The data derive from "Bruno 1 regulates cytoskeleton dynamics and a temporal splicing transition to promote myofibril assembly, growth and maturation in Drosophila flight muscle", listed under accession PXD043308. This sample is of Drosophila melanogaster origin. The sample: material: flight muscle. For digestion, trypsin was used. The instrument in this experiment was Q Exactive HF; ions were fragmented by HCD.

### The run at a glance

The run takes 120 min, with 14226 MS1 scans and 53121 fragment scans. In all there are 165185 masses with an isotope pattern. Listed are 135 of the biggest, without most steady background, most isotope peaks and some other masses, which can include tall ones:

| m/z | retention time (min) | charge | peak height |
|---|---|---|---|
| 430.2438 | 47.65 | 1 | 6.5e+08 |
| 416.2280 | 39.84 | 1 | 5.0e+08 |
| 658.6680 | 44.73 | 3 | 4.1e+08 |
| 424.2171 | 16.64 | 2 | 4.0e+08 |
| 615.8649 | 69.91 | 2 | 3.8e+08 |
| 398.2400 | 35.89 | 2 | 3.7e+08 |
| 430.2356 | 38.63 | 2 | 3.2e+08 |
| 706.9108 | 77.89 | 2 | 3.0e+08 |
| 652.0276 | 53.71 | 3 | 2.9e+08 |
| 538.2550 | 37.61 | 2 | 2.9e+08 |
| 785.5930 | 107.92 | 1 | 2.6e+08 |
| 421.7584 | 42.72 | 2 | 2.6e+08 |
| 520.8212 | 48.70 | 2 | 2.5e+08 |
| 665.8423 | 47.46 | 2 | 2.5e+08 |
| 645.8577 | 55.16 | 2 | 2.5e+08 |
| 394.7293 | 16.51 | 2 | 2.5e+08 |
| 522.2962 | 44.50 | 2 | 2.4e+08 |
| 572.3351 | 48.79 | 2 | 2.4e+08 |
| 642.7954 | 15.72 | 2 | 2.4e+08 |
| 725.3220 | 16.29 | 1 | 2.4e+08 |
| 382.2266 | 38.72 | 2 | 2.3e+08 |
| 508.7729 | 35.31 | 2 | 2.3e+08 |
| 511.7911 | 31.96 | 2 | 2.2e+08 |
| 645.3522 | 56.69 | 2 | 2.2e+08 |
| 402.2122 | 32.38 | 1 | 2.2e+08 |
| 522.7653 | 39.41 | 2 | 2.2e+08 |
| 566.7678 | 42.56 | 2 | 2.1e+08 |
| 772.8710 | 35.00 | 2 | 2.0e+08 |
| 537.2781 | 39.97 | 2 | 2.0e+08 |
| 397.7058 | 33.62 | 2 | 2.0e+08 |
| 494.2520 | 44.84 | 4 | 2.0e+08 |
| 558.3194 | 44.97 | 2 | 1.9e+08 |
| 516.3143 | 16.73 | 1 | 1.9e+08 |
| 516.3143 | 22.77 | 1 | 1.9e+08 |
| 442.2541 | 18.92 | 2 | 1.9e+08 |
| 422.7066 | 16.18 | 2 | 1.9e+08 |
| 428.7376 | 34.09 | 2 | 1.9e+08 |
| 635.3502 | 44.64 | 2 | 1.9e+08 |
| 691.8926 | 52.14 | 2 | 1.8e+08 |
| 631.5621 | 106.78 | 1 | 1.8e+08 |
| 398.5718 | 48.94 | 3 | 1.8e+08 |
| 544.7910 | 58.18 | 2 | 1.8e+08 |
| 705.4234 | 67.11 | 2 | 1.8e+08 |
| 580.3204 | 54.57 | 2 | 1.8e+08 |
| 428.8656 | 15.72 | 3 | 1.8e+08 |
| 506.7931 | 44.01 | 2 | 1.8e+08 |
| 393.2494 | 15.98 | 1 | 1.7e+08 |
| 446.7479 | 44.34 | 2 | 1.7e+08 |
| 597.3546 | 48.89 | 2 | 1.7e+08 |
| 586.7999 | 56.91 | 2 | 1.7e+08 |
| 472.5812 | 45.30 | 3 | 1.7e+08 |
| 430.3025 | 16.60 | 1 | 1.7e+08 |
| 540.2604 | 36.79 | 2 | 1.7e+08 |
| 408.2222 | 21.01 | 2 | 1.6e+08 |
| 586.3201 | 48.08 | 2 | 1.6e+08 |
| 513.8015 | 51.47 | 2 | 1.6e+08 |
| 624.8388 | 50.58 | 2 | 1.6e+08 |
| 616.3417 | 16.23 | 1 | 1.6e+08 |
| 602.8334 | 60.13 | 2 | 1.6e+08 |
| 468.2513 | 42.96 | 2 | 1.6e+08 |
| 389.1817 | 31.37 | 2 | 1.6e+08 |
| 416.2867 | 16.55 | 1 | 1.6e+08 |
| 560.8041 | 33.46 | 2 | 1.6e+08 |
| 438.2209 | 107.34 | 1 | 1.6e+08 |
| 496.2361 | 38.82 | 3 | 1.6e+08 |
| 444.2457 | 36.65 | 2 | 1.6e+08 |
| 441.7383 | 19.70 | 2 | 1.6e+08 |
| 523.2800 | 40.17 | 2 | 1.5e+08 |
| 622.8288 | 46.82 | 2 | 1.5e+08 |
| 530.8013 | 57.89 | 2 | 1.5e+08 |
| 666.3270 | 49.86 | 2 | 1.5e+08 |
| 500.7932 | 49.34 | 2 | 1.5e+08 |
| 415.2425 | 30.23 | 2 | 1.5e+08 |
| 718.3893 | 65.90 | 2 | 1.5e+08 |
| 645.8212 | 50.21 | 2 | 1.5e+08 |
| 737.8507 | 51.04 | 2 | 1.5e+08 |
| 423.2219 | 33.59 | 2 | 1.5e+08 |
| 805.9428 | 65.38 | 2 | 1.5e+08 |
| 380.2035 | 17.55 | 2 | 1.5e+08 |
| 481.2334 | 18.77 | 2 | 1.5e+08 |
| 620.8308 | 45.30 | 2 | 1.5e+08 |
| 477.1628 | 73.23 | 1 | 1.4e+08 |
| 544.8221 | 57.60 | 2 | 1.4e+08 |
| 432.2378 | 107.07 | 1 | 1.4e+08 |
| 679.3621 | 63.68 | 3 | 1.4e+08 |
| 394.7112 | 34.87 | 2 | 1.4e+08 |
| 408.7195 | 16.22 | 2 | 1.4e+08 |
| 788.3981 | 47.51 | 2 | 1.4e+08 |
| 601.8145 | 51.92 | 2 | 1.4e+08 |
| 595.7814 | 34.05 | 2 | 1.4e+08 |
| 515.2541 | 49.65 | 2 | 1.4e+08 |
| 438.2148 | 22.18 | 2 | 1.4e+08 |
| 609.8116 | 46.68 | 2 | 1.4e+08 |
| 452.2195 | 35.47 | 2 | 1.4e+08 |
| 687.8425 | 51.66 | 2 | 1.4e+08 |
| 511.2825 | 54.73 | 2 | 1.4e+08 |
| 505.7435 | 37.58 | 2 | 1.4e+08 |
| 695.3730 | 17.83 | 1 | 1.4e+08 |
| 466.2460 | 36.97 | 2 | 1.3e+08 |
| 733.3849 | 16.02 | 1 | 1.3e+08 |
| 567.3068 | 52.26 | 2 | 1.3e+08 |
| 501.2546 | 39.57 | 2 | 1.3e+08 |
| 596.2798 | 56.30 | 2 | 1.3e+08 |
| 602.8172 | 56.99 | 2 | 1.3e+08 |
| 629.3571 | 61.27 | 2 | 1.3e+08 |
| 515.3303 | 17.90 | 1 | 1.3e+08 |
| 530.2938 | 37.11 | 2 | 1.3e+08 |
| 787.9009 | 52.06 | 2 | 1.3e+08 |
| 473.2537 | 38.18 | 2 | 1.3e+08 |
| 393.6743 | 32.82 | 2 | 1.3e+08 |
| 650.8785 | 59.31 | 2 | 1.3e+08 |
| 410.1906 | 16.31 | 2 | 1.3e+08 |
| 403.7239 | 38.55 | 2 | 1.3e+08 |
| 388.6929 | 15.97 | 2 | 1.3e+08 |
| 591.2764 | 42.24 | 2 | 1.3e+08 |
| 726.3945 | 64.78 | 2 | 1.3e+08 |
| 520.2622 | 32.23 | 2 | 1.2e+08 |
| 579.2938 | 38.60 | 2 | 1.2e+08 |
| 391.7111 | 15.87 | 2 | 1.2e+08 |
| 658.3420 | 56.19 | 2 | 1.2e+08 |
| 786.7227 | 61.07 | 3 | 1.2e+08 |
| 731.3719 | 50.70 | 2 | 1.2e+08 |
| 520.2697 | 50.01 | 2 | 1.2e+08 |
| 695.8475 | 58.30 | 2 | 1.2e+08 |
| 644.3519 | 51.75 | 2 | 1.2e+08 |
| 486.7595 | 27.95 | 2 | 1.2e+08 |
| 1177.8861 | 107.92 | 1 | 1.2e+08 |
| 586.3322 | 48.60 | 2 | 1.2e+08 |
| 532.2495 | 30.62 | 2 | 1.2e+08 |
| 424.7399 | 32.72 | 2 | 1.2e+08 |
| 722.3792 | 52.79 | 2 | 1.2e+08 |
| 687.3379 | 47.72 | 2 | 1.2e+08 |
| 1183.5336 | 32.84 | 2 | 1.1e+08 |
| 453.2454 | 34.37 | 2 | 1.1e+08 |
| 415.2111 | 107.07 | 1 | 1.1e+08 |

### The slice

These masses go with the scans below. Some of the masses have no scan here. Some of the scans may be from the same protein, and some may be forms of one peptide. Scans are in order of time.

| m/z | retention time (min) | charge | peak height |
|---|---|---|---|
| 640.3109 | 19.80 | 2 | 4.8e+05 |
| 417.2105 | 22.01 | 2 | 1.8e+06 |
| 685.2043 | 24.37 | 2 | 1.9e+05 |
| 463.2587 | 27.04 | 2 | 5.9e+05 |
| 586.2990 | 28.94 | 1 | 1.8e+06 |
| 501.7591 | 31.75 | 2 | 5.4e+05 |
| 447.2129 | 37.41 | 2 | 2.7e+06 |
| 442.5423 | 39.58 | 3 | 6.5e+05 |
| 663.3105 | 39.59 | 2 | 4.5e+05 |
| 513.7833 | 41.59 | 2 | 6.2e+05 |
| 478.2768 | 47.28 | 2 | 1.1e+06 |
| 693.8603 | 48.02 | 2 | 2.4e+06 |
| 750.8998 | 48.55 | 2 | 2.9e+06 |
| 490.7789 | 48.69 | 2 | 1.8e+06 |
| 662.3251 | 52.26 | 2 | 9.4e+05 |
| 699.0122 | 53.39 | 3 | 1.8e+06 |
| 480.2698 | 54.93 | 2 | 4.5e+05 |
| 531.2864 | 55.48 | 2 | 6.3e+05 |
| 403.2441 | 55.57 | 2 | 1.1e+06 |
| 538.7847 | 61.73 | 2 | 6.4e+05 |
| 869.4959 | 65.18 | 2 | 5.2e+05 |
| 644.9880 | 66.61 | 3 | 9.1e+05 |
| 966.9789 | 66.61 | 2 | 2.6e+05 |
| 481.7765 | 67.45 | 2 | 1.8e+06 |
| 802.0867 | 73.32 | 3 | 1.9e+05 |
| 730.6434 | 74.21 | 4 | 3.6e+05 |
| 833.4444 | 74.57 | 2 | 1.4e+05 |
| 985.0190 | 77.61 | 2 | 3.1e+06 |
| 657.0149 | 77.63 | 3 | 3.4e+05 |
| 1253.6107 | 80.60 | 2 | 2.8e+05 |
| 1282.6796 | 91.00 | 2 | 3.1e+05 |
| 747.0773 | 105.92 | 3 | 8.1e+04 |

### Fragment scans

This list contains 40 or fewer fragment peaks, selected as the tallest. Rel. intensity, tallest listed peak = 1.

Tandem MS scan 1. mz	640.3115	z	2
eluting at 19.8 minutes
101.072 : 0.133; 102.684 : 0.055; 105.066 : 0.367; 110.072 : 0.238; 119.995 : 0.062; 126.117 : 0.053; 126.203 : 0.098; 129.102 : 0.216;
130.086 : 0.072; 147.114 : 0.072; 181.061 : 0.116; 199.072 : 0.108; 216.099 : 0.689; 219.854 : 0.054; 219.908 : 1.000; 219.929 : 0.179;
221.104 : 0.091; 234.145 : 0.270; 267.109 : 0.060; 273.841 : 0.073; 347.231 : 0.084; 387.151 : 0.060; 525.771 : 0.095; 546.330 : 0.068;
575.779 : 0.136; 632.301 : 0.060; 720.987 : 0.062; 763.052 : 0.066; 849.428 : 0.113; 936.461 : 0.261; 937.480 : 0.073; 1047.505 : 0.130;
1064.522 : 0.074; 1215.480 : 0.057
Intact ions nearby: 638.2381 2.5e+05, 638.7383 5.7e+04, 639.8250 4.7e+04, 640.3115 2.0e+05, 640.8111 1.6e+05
Peaks accounted for:
imm. Q	101.07
y1-H2O	129.10
y1-NH3	130.09
y1	147.11
b2-NH3	199.07
b2	216.10
y2	234.15
y3	347.23
y5	546.33
y8	849.43
y9	936.46
y10-NH3	1047.51
y10	1064.52
Ranking: {"SQQSSTDQAISK": "99%"}

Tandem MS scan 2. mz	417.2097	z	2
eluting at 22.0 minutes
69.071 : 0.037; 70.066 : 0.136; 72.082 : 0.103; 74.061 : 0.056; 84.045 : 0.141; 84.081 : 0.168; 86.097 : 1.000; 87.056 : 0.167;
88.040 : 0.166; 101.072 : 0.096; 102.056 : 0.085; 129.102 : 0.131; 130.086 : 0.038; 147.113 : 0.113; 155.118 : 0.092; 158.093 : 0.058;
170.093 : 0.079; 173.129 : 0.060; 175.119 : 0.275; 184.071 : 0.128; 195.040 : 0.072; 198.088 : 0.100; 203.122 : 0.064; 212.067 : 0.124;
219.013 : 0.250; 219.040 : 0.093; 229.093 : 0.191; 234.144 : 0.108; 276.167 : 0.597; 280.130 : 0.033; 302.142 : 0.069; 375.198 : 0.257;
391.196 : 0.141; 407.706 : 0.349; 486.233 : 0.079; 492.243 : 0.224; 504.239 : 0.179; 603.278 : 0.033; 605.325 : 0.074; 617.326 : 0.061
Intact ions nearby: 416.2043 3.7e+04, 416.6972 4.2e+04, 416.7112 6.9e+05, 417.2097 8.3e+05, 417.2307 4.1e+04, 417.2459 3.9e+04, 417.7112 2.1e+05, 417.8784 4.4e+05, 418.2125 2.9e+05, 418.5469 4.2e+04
Peaks accounted for:
imm. T	74.06
imm. L/I	86.10
a1	87.06
imm. D	88.04
y1-NH3	158.09
y1	175.12
b2-NH3	212.07
b2	229.09
y2	276.17
y3	391.20
y4	492.24
y5	605.33
Ranking: {"NNITDTR": "99%"}

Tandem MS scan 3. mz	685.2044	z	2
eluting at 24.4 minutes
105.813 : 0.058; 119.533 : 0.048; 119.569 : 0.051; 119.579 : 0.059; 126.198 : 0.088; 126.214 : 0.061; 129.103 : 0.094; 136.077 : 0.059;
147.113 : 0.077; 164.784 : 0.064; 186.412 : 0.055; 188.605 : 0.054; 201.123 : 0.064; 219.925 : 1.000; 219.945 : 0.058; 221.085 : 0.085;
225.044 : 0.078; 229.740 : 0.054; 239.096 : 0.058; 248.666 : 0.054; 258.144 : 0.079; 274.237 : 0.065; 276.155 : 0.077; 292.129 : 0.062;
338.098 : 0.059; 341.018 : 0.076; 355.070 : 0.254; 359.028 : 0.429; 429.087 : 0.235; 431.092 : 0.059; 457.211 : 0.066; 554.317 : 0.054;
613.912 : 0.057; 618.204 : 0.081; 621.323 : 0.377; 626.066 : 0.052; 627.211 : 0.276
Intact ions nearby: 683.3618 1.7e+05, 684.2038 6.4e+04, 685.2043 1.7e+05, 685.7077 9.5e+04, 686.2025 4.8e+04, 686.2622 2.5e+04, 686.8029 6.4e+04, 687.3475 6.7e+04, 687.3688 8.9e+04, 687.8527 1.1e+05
Peaks accounted for: none
Ranking: no peptide assigned

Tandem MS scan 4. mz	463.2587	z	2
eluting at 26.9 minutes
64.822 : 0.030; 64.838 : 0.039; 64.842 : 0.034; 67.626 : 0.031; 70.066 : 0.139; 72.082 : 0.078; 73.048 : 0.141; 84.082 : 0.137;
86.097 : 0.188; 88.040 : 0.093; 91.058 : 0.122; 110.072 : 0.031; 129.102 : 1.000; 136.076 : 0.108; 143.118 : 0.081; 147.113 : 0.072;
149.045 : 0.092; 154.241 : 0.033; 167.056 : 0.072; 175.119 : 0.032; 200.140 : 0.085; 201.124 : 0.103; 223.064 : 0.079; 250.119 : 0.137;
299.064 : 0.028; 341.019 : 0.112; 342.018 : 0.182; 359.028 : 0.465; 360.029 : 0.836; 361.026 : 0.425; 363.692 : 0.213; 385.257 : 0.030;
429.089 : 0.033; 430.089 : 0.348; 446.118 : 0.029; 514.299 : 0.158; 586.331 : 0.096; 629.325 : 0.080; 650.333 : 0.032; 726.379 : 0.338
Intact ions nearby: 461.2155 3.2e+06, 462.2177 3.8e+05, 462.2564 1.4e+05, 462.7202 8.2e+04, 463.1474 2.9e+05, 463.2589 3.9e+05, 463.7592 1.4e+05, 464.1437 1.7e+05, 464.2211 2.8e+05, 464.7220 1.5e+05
Peaks accounted for:
imm. P	70.07
imm. K-NH3	84.08
imm. L/I	86.10
imm. D	88.04
y1	175.12
b2	200.14
y6++	363.69
y3	385.26
y4	514.30
y5	629.33
y6	726.38
Ranking: {"AKPDELPR": "99%"}

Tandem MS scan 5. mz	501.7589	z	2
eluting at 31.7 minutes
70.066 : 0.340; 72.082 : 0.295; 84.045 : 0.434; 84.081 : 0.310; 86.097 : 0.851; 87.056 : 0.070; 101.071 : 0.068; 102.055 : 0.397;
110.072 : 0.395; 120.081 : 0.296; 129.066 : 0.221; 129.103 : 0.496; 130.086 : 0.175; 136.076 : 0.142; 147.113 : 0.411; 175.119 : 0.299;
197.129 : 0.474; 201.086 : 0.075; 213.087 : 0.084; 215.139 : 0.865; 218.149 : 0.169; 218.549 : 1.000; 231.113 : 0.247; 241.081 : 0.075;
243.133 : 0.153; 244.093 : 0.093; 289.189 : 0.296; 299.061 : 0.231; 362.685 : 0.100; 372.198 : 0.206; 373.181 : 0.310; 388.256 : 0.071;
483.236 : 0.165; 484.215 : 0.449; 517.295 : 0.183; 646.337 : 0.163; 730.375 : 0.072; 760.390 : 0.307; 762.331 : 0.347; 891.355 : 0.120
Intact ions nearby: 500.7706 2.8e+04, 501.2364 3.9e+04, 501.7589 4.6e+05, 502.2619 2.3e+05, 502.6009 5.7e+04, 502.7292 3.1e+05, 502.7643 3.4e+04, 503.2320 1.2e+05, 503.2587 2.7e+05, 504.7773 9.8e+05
Peaks accounted for:
imm. V	72.08
imm. E-H2O	84.05
imm. K-NH3	84.08
imm. L/I	86.10
imm. N	87.06
a1	102.06
y1-H2O	129.10
y1-NH3	130.09
y1	147.11
a2	215.14
y2	218.15
b2	243.13
y3	289.19
y4	388.26
y5	517.30
y6	646.34
y7	760.39
Ranking: {"EINEEVAAK": "99%"}

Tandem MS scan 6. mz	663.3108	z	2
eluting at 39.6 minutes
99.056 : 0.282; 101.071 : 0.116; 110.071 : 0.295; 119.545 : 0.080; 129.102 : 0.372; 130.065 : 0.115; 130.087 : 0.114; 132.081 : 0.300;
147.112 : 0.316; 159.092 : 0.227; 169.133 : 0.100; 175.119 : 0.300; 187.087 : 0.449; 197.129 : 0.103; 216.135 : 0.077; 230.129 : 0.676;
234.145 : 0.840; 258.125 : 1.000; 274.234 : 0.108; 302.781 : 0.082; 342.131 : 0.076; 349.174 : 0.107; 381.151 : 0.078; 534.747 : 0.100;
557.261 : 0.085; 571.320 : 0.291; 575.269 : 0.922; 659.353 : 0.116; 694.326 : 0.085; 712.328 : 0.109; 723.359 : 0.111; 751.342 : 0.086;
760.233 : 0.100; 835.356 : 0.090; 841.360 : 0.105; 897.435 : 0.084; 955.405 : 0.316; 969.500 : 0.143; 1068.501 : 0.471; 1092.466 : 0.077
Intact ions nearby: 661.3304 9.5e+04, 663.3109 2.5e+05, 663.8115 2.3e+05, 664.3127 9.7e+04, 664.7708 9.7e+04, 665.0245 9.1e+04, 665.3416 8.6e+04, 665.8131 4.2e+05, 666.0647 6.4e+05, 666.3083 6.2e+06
Peaks accounted for:
imm. H	110.07
y1-H2O	129.10
y1-NH3	130.09
y1	147.11
imm. W	159.09
y2-H2O	216.14
a2	230.13
y2	234.15
b2	258.13
int. PED	342.13
y3	349.17
int. NEH	381.15
y9++	534.75
y5-H2O	557.26
y5	575.27
y6-H2O	694.33
y6	712.33
a6	723.36
b6	751.34
y7	841.36
y8	955.41
y9	1068.50
b9	1092.47
Ranking: {"AWLNEHPEDSK": "99%"}

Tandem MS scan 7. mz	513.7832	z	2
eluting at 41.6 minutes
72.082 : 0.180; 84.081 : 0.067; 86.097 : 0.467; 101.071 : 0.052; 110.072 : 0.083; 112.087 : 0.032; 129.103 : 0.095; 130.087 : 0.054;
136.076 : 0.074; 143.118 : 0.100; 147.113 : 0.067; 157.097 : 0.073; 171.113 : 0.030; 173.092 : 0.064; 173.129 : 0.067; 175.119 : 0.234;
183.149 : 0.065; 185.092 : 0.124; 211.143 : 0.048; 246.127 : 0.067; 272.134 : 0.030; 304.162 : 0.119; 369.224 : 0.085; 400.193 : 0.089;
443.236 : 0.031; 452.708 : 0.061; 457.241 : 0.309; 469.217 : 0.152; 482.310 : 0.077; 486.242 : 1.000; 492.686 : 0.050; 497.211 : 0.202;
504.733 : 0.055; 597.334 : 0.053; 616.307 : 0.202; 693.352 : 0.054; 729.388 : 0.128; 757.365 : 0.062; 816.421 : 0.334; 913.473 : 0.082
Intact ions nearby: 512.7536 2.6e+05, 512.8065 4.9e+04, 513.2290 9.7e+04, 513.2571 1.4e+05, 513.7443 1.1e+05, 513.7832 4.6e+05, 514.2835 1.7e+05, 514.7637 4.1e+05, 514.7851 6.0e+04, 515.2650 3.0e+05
Peaks accounted for:
imm. L/I	86.10
imm. R-NH3	112.09
y1	175.12
a2	183.15
b2	211.14
y8++	457.24
y5	616.31
y6	729.39
y7	816.42
y8	913.47
Ranking: {"IPSITENPR": "99%"}
Probable co-eluting peptide: TAVC(cam)DIPPR (2+, m/z 514.76): b2 173.09, y3 369.22, y4 482.31, y5 597.33, y6 757.37

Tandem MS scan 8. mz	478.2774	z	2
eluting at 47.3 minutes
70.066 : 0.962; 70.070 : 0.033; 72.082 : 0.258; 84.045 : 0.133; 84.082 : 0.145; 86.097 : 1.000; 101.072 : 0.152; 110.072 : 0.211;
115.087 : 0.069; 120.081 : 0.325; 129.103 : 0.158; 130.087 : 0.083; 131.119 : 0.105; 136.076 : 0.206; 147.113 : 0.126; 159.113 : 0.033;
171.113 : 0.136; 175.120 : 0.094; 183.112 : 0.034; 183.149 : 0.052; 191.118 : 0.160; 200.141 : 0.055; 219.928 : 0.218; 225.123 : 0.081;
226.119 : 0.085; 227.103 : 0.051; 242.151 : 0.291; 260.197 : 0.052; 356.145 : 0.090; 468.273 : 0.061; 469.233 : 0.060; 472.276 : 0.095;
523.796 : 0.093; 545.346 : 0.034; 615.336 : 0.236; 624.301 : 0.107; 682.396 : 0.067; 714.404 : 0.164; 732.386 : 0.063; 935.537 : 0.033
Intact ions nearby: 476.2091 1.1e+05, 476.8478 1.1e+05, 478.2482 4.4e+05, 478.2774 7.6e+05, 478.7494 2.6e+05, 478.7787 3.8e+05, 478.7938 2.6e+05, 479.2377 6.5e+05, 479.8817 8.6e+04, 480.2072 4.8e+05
Peaks accounted for:
imm. P	70.07
imm. V	72.08
imm. E-H2O	84.05
imm. K-NH3	84.08
imm. L/I	86.10
imm. Q	101.07
y1-H2O	129.10
y1-NH3	130.09
y1	147.11
b2-NH3	225.12
int. PE	227.10
b2	242.15
y2	260.20
int. PEE	356.15
int. PEEL	469.23
y5	615.34
y6	714.40
Ranking: {"IQVPEELK": "98%"}

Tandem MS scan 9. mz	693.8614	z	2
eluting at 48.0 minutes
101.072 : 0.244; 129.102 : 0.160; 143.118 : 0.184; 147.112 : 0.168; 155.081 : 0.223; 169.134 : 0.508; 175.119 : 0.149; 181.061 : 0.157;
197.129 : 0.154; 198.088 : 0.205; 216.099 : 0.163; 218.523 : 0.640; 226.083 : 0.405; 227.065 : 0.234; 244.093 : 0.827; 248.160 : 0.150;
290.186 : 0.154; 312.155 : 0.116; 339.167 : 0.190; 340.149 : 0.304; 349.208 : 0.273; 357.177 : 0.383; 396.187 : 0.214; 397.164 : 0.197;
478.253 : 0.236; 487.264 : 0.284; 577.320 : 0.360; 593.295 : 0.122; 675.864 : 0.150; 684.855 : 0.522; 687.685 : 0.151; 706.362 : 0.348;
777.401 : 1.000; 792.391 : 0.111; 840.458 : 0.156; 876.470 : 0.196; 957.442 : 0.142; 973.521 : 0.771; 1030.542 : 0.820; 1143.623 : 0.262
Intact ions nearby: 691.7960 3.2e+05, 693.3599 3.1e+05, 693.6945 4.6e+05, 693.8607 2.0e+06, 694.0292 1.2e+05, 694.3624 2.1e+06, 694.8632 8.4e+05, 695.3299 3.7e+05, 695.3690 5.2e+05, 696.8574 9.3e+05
Peaks accounted for:
a1	101.07
y1-H2O	129.10
y1	147.11
int. GP	155.08
int. PV-CO	169.13
int. PV	197.13
a2	216.10
b2-H2O	226.08
b2-NH3	227.07
b2	244.09
y2	248.16
b3-H2O	339.17
b3-NH3	340.15
y3	349.21
b3	357.18
b4-H2O	396.19
y4	478.25
y9++	487.26
y5	577.32
b6-NH3	593.30
precursor-H2O++	684.86
y6	706.36
y7	777.40
b8-H2O	792.39
y8	876.47
y9	973.52
y10	1030.54
y11	1143.62
Ranking: {"QDLGPVAEVETTK": "99%"}

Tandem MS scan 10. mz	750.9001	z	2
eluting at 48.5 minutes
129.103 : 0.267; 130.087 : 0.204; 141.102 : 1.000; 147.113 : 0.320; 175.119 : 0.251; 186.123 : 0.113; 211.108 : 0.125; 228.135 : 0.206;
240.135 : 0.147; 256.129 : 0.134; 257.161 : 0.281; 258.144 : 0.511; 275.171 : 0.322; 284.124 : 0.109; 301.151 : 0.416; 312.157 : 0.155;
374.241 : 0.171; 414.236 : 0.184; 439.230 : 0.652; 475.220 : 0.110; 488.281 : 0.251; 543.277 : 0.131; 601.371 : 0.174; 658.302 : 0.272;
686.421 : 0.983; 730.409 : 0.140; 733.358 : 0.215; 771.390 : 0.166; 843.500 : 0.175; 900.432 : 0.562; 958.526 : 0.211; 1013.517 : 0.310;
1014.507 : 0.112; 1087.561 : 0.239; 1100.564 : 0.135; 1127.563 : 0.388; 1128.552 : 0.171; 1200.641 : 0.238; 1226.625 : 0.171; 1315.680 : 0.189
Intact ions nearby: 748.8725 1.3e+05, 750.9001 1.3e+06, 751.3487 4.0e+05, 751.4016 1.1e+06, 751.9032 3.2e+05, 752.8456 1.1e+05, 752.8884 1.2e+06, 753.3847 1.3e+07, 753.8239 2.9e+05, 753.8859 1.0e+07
Peaks accounted for:
y1-H2O	129.10
y1-NH3	130.09
y1	147.11
y2-H2O	257.16
y2-NH3	258.14
y2	275.17
b3-H2O	284.12
b6	658.30
y6	730.41
b7	771.39
y7	843.50
b11	1226.63
Ranking: {"TAENIELVENLQK": "75%"}

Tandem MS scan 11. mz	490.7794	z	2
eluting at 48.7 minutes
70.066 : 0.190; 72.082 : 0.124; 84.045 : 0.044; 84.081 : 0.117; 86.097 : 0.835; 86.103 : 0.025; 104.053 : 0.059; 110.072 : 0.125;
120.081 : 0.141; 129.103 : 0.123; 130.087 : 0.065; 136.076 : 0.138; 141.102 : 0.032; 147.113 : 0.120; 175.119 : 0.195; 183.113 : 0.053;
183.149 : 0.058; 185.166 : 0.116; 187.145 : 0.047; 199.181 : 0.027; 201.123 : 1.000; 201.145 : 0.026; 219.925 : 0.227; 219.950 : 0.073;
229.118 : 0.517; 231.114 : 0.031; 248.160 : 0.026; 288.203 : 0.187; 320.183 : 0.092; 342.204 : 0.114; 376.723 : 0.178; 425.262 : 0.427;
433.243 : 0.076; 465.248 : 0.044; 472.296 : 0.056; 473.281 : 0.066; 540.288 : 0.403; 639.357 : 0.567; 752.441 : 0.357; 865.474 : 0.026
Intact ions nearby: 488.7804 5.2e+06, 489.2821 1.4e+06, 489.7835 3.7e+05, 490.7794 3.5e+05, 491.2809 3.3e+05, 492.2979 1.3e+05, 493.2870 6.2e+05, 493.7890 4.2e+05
Peaks accounted for:
imm. V	72.08
imm. L/I	86.10
imm. H	110.07
y1	175.12
a2	201.12
b2	229.12
y2	288.20
y5++	320.18
b3	342.20
y6++	376.72
y3	425.26
int. LVDH	465.25
y4	540.29
y5	639.36
y6	752.44
Ranking: {"DLLVDHIR": "99%"}

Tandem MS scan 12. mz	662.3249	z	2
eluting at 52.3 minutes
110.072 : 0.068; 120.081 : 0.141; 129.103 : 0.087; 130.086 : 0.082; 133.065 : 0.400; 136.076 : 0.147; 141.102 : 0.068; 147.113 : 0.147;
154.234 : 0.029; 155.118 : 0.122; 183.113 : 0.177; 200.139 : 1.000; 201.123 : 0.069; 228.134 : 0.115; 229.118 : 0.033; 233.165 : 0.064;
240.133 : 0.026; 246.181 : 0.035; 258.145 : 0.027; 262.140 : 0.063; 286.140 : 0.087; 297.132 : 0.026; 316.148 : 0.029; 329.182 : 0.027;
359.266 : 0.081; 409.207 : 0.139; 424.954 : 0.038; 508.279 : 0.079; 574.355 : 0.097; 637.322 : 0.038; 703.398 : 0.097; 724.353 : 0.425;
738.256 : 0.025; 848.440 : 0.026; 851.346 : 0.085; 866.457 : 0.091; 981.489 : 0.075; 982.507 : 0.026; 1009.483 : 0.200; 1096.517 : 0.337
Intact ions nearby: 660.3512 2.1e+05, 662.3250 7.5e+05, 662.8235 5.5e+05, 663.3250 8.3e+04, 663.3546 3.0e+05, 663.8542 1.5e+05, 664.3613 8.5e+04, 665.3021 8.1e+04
Peaks accounted for:
y1-H2O	129.10
y1-NH3	130.09
imm. Y	136.08
y1	147.11
a2	200.14
int. ID-CO	201.12
b2	228.13
int. ID	229.12
y2	246.18
int. SQL	329.18
y3	359.27
y5	574.36
y6	703.40
y7	866.46
y8	981.49
y9	1096.52
Ranking: {"NIDDYESQLVK": "99%"}

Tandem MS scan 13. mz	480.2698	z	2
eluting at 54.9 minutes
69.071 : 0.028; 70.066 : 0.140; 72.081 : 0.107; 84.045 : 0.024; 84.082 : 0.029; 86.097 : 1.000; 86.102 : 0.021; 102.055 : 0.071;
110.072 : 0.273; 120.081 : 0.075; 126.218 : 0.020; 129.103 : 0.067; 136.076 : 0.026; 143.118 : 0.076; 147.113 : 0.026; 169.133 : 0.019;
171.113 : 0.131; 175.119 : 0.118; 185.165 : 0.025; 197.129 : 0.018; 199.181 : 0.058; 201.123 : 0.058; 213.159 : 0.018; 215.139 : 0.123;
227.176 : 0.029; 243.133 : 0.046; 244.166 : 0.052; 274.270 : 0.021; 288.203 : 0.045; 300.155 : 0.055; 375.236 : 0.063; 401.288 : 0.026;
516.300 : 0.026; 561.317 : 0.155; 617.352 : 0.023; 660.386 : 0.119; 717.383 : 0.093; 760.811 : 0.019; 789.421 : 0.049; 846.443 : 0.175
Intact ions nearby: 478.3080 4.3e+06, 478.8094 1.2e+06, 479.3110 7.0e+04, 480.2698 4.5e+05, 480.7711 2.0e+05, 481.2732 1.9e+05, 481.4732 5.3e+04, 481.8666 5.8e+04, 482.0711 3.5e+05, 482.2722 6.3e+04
Peaks accounted for:
imm. V	72.08
imm. E-H2O	84.05
imm. L/I	86.10
imm. E	102.06
a2	143.12
b2	171.11
y1	175.12
int. SL	201.12
y2	288.20
b3	300.16
y3	375.24
y4	561.32
y5	660.39
y6	789.42
y7	846.44
Ranking: {"IGEVWSLR": "99%"}

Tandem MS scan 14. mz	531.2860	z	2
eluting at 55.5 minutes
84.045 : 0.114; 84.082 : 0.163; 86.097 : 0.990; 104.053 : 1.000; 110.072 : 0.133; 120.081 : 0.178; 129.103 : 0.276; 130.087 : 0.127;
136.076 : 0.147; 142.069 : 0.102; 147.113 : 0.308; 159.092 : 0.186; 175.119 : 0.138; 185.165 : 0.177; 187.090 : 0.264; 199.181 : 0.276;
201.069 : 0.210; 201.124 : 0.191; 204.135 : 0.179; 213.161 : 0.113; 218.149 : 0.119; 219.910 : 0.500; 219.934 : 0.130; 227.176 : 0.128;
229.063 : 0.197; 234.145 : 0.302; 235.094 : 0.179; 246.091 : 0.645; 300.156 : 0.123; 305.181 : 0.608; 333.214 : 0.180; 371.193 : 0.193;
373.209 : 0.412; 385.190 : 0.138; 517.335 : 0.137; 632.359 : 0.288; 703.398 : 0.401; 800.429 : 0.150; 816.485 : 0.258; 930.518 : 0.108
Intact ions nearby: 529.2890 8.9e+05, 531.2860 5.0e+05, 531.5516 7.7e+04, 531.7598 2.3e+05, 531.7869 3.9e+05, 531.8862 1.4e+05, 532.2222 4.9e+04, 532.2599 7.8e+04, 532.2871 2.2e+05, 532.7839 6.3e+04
Peaks accounted for:
imm. K-NH3	84.08
imm. L/I	86.10
imm. M	104.05
y1-H2O	129.10
y1-NH3	130.09
y1	147.11
int. LV-CO	185.17
int. LV	213.16
b2-NH3	229.06
y2	234.15
b2	246.09
int. LAD	300.16
y3	333.21
int. LADA	371.19
y5	517.34
y6	632.36
y7	703.40
y8	816.49
y9	930.52
Ranking: {"MNLADALVSK": "99%"}

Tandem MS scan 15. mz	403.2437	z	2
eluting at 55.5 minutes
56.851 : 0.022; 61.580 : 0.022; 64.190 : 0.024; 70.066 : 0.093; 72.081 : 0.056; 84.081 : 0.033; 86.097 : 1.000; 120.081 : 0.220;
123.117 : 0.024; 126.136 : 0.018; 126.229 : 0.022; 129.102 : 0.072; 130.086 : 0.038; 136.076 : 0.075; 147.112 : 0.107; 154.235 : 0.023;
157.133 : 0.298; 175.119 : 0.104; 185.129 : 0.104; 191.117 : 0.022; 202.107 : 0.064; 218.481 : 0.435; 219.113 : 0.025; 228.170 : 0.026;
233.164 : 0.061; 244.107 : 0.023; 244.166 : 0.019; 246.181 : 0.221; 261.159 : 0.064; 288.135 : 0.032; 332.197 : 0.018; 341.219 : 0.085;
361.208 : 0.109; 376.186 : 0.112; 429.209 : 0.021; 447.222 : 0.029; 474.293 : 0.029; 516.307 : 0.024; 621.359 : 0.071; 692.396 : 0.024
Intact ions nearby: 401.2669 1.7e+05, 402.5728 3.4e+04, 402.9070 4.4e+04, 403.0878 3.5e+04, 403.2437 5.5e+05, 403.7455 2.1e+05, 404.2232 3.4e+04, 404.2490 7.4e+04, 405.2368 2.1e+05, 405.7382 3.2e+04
Peaks accounted for:
imm. V	72.08
imm. K-NH3	84.08
imm. L/I	86.10
imm. F	120.08
y1-H2O	129.10
y1-NH3	130.09
y1	147.11
a2	157.13
b2	185.13
int. AF-CO	191.12
int. AF	219.11
y2-H2O	228.17
int. FL-CO	233.16
y2	246.18
int. FL	261.16
b3	332.20
y3	361.21
int. FLD	376.19
int. AFLD	447.22
y4	474.29
y5	621.36
y6	692.40
Ranking: {"LAFLDVK": "99%"}

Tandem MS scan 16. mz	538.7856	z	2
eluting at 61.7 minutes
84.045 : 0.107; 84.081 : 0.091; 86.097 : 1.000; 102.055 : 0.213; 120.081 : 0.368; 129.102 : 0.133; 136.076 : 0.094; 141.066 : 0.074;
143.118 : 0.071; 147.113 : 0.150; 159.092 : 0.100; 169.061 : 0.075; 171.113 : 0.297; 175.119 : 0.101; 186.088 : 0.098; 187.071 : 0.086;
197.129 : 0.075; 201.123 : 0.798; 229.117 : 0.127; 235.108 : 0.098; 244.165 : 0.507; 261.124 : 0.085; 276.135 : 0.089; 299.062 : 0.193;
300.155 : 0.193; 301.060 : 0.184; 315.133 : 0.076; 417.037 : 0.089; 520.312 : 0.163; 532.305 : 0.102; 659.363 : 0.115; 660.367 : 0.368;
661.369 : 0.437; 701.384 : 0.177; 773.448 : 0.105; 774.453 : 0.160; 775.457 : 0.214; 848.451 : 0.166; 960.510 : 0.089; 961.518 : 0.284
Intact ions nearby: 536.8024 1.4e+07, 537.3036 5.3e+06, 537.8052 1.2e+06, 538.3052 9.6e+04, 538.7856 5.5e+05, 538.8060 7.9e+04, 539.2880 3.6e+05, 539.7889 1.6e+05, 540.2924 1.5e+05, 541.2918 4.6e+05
Peaks accounted for:
imm. K-NH3	84.08
imm. L/I	86.10
imm. F	120.08
y1-H2O	129.10
y1	147.11
a2	201.12
b2	229.12
y2	244.17
int. FGA	276.14
y7	701.38
y8	848.45
Ranking: {"DIFGALTDPK": "99%"}

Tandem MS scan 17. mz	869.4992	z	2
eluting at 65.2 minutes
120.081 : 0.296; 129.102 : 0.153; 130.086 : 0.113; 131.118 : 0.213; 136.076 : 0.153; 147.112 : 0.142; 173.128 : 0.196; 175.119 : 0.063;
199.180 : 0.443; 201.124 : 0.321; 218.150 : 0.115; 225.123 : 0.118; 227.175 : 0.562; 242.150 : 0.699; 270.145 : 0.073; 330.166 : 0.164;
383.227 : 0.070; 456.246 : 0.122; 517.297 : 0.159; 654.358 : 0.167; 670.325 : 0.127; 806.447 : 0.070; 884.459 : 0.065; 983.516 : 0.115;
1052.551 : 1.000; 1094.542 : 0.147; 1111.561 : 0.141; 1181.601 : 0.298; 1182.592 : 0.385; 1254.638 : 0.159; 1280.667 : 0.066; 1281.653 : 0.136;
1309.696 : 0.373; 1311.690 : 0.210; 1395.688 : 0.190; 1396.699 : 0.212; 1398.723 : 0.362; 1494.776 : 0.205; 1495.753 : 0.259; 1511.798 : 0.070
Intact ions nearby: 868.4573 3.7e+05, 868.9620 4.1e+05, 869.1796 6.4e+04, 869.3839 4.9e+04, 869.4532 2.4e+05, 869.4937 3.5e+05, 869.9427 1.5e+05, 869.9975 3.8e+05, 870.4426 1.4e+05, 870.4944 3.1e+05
Peaks accounted for:
y1-H2O	129.10
y1-NH3	130.09
y1	147.11
a2	199.18
y2-NH3	201.12
y2	218.15
b2	227.18
y3-NH3	330.17
y5	517.30
y6	654.36
y9	983.52
y10-NH3	1094.54
y12	1311.69
y13	1398.72
y14-NH3	1494.78
y14	1511.80
Ranking: {"ILISSLQDTLHGIEAK": "90%"}

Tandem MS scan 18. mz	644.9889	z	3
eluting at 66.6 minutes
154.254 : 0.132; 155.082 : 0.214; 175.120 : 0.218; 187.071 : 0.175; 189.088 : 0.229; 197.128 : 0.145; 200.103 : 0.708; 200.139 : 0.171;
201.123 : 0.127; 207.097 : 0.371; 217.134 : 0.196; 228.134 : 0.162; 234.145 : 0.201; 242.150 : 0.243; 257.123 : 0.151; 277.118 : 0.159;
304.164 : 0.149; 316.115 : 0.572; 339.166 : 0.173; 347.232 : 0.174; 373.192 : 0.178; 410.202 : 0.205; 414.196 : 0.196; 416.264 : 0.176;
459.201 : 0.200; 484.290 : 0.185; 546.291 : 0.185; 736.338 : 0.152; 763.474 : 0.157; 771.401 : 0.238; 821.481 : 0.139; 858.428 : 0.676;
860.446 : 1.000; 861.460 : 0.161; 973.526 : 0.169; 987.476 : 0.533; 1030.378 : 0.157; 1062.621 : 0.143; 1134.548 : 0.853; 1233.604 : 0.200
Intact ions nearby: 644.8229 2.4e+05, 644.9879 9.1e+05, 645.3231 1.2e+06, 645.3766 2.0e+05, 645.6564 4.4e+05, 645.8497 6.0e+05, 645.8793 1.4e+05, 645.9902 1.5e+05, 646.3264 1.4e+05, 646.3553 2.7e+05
Peaks accounted for:
b3	200.10
y2	234.15
int. GAQ	257.12
y3	347.23
int. QML	373.19
b5	459.20
y4	484.29
y7	771.40
y8	858.43
y9	987.48
y10	1134.55
y11	1233.60
Ranking: {"AGAQMLQVFESSAEHLSK": "99%"}

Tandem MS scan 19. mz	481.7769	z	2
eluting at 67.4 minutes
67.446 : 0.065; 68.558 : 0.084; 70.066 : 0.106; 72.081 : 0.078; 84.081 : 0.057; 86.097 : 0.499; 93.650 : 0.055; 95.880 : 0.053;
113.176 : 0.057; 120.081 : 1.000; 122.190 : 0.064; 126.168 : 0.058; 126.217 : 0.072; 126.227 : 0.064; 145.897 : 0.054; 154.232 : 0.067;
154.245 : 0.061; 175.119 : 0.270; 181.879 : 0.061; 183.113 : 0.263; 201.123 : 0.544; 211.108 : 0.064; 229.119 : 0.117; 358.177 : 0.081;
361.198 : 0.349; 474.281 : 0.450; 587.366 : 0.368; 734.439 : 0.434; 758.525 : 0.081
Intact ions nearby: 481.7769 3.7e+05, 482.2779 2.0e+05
Peaks accounted for:
imm. V	72.08
imm. L/I	86.10
imm. F	120.08
y1	175.12
a2	201.12
b2-H2O	211.11
b2	229.12
b3-H2O	358.18
y2	361.20
y3	474.28
y4	587.37
y5	734.44
Ranking: {"EVFLLWR": "99%"}

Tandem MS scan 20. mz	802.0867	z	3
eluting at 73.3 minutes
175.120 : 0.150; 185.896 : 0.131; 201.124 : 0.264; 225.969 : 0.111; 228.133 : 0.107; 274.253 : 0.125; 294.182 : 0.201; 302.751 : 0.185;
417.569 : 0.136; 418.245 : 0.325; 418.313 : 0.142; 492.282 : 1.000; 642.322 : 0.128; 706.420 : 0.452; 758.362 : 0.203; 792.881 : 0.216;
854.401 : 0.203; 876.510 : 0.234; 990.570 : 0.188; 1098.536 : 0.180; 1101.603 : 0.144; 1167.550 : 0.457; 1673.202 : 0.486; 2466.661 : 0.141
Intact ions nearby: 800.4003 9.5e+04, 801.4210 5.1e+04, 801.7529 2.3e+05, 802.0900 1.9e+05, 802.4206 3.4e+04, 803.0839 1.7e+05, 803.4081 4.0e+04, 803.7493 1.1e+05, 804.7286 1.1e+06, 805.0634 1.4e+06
Peaks accounted for: none
Ranking: no confident match

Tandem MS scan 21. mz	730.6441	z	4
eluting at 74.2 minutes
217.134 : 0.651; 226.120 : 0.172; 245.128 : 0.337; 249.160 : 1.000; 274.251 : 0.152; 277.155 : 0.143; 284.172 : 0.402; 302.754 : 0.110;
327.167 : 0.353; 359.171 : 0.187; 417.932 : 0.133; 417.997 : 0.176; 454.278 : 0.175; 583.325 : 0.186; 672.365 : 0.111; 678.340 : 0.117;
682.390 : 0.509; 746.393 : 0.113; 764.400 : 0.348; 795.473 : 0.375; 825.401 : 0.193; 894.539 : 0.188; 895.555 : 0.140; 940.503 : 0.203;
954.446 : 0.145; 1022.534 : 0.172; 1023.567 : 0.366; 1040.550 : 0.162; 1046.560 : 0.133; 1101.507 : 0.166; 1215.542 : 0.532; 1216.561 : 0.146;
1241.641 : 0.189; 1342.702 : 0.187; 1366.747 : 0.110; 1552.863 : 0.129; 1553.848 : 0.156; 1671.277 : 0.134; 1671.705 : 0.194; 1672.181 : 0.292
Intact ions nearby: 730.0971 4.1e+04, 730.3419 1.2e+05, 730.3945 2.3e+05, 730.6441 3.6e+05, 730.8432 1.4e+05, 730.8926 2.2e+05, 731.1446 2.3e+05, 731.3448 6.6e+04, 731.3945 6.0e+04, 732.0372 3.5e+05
Peaks accounted for:
int. PQ	226.12
a2	249.16
b2	277.16
y2	284.17
int. TPQ	327.17
y4	454.28
y5	583.33
y6	682.39
y7	795.47
y8	894.54
b10-H2O	1022.53
b10	1040.55
y11	1241.64
y12	1342.70
y14	1552.86
Ranking: {"YIANLGHGITPQTPITSMEVLVEAVHK as its M+1 isotope": "85%"}

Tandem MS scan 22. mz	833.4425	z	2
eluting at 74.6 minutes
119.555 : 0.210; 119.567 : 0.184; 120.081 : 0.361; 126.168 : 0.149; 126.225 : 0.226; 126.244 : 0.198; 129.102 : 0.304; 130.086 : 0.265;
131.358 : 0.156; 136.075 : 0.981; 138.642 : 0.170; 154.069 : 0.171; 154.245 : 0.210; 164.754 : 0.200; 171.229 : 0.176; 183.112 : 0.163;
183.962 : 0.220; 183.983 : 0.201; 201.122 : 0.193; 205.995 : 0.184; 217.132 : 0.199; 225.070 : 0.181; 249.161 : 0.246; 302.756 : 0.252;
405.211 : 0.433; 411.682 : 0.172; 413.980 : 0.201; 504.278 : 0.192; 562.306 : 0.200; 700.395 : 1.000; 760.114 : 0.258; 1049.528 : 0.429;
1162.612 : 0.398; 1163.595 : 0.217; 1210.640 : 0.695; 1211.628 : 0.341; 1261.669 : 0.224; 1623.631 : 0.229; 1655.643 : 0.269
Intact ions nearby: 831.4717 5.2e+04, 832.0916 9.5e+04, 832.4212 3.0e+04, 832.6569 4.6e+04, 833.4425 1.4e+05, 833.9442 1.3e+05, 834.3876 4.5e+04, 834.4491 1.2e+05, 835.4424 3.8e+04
Peaks accounted for:
imm. F	120.08
imm. Y	136.08
a2	249.16
b3	405.21
b4	504.28
y6	700.40
y9	1049.53
y10	1162.61
y11	1261.67
Ranking: {"YLQVIFSDPLDSIR": "75%"}

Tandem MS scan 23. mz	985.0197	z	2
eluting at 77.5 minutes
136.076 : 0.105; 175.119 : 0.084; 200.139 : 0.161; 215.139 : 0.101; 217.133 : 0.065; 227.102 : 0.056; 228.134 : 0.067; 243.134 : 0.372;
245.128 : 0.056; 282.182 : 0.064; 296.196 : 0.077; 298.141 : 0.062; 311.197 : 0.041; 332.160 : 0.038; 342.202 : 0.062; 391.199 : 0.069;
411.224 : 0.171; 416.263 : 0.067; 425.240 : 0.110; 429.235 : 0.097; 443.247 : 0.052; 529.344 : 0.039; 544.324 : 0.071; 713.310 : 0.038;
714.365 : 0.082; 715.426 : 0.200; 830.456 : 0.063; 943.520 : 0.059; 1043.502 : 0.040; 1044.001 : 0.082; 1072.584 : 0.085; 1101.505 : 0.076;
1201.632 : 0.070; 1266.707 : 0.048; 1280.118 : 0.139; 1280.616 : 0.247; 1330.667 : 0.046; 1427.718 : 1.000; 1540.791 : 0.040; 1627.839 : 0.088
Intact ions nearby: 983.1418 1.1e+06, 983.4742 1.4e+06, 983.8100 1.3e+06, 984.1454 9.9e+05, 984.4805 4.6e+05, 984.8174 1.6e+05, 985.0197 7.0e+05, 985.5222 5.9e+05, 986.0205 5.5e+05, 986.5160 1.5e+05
Peaks accounted for:
y1	175.12
a2	215.14
int. PE	227.10
b2	243.13
b3	342.20
b4-H2O	411.22
y3	416.26
b4	429.24
y4	529.34
y11++	714.37
y5	715.43
y6	830.46
y8	1072.58
y9	1201.63
y10	1330.67
y11	1427.72
y12	1540.79
y13	1627.84
Ranking: {"IEVSLPEEELDWIQLR": "99%"}

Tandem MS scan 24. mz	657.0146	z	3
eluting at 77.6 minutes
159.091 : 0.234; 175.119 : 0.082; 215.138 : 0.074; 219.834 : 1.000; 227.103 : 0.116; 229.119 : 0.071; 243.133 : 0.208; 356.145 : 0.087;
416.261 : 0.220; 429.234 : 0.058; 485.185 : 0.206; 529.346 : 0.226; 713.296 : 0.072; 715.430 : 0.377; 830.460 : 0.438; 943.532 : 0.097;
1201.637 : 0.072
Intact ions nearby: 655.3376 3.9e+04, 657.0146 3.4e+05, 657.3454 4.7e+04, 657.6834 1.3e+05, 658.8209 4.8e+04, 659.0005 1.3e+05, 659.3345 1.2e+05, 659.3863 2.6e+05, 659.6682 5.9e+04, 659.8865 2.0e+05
Same neutral mass as scan 23, in a different charge state and at about the same time. Shared peaks include that scan's b2, b4, y1, y3, y4, y5, y6 and y9.
Peaks accounted for:
imm. W	159.09
y1	175.12
a2	215.14
int. PE	227.10
int. EV	229.12
b2	243.13
int. PEE	356.15
y3	416.26
b4	429.23
int. PEEE	485.19
y4	529.35
int. PEEELD	713.30
y5	715.43
y6	830.46
y7	943.53
y9	1201.64
Ranking: {"IEVSLPEEELDWIQLR": "99%"}

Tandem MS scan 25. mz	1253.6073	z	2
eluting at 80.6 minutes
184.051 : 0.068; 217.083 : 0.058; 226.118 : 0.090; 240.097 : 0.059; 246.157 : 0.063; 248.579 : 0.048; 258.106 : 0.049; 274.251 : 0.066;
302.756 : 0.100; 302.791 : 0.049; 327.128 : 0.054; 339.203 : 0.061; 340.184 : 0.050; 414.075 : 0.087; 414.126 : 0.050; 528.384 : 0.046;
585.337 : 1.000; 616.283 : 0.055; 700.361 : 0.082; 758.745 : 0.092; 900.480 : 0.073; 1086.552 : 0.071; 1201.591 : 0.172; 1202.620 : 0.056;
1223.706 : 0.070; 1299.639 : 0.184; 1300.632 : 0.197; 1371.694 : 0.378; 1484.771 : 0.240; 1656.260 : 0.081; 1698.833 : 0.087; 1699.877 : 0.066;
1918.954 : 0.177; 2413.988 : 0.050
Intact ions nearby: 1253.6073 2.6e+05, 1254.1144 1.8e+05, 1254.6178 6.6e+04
Peaks accounted for:
int. SE	217.08
b2-H2O	240.10
y2	246.16
b2	258.11
b3-H2O	327.13
int. PLE	340.18
y5	585.34
y6	700.36
y8	900.48
y9	1086.55
y10	1201.59
y12	1371.69
y13	1484.77
y17	1918.95
Ranking: {"EQSELGYDVIGLDWTVDPLEAR as its M+1 isotope": "90%"}

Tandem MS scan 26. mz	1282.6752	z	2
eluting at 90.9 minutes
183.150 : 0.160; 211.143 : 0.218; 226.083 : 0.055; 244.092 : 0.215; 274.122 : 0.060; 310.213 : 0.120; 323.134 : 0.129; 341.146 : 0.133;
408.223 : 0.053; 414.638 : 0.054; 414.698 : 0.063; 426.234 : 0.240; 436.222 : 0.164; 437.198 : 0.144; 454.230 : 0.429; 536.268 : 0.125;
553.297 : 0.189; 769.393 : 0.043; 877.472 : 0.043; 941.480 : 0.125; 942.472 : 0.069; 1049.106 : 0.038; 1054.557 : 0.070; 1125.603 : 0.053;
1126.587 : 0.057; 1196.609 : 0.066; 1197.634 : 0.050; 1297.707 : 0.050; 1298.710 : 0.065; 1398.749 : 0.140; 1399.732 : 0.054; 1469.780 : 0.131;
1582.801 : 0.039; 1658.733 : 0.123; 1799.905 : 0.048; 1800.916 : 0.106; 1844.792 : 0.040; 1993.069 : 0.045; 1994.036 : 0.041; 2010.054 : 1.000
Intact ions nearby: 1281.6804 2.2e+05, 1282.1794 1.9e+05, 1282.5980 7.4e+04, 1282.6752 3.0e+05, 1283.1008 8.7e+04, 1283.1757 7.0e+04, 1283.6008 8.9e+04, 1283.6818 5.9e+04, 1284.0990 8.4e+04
Peaks accounted for:
int. PL-CO	183.15
int. PL	211.14
b2-H2O	226.08
b2	244.09
int. C(cam)L	274.12
int. PLV	310.21
b3-H2O	323.13
b3	341.15
a4	426.23
y3	436.22
b4-NH3	437.20
b4	454.23
b5-NH3	536.27
b5	553.30
y6	769.39
y8	941.48
y9	1054.56
y10	1125.60
y12	1297.71
y12 isotope	1298.71
y13	1398.75
y14	1469.78
y17	1799.91
y17 isotope	1800.92
y19	2010.05
Ranking: {"ENPLVPLGC(cam)LATTAALTAGLYNFR as its M+2 isotope": "98%"}

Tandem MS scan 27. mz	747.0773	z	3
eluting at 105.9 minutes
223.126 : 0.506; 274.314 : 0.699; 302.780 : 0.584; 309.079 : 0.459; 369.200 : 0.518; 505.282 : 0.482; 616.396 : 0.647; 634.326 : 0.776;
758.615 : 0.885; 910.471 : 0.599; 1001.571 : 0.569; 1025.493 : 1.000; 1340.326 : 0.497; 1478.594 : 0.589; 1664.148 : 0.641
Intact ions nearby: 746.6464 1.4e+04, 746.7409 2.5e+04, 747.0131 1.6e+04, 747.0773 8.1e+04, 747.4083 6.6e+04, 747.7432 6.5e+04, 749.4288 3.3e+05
Peaks accounted for:
y4	505.28
y5	634.33
y7	910.47
b9	1001.57
y8	1025.49
Ranking: {"LFLNLLTDAIVDYLEMQVK as its M+1 isotope": "90%"}

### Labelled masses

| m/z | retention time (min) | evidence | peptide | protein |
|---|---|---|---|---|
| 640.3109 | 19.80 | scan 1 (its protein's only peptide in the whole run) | SQQSSTDQAISK | Gyf (rests on one peptide) |
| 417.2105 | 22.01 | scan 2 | NNITDTR | Pka-R2 |
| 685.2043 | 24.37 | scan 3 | unknown | - |
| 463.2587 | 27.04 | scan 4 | AKPDELPR | Tmem126 |
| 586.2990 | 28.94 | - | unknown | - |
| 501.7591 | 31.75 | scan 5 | EINEEVAAK | ABCB7 |
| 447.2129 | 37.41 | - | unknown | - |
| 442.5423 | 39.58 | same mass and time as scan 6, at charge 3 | AWLNEHPEDSK | Urod |
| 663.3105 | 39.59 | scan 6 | AWLNEHPEDSK | Urod |
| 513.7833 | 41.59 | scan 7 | IPSITENPR | Tmem126 |
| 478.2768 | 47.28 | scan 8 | IQVPEELK | Pka-R2 |
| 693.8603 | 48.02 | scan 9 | QDLGPVAEVETTK | RE16337p (Q9VXH4) |
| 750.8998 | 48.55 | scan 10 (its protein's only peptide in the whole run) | TAENIELVENLQK (uncertain) | mira, if the peptide is right (rests on one peptide) |
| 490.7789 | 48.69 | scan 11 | DLLVDHIR | Aprt |
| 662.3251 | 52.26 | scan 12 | NIDDYESQLVK | Pka-R2 |
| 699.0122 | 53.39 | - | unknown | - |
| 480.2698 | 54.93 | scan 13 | IGEVWSLR | Tmem126 |
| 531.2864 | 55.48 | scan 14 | MNLADALVSK | Pka-R2 |
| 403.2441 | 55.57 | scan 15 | LAFLDVK | Pka-R2 |
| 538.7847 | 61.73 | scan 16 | DIFGALTDPK | Aprt |
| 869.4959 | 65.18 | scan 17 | ILISSLQDTLHGIEAK | Cpsf6 |
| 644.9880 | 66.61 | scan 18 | AGAQMLQVFESSAEHLSK | Urod |
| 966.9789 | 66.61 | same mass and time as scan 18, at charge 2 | AGAQMLQVFESSAEHLSK | Urod |
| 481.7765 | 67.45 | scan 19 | EVFLLWR | Tmem126 |
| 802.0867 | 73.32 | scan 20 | unknown | - |
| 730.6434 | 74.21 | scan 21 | YIANLGHGITPQTPITSMEVLVEAVHK as its M+1 isotope | Urod |
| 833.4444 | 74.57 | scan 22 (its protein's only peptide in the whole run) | YLQVIFSDPLDSIR (uncertain) | peo, if the peptide is right (rests on one peptide) |
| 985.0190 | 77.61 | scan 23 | IEVSLPEEELDWIQLR | RE16337p (Q9VXH4) |
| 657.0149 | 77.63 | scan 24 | IEVSLPEEELDWIQLR | RE16337p (Q9VXH4) |
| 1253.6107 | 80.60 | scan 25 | EQSELGYDVIGLDWTVDPLEAR as its M+1 isotope | Urod |
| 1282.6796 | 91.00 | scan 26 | ENPLVPLGC(cam)LATTAALTAGLYNFR as its M+2 isotope | RE16337p (Q9VXH4) |
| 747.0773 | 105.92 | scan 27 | LFLNLLTDAIVDYLEMQVK as its M+1 isotope | Urod |

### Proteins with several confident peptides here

- Scans 2, 8, 12, 14 and 15: 5 peptides of cAMP-dependent protein kinase type II regulatory subunit (Pka-R2, P81900). These scans cover residues 9-16, 252-261, 333-339, 355-365 and 371-377 of its 377 residues.
- Scans 4, 7, 13 and 19: 4 peptides of Transmembrane protein 126 (Tmem126, Q9VLM7). These scans cover residues 6-13, 37-44 and 151-166 of its 223 residues.
- Scans 6, 18, 21, 25 and 27: 5 peptides of Uroporphyrinogen decarboxylase (Urod, Q9V595). These scans cover residues 174-221, 266-287 and 328-354 of its 356 residues.
- Scans 9, 23, 24 and 26: 3 peptides of RE16337p (Dmel\CG9921, Q9VXH4). These scans cover residues 5-33 and 42-65 of its 102 residues.
- Scans 11 and 16: 2 peptides of Adenine phosphoribosyltransferase (Aprt, P12426). These scans cover residues 33-42 and 49-56 of its 182 residues.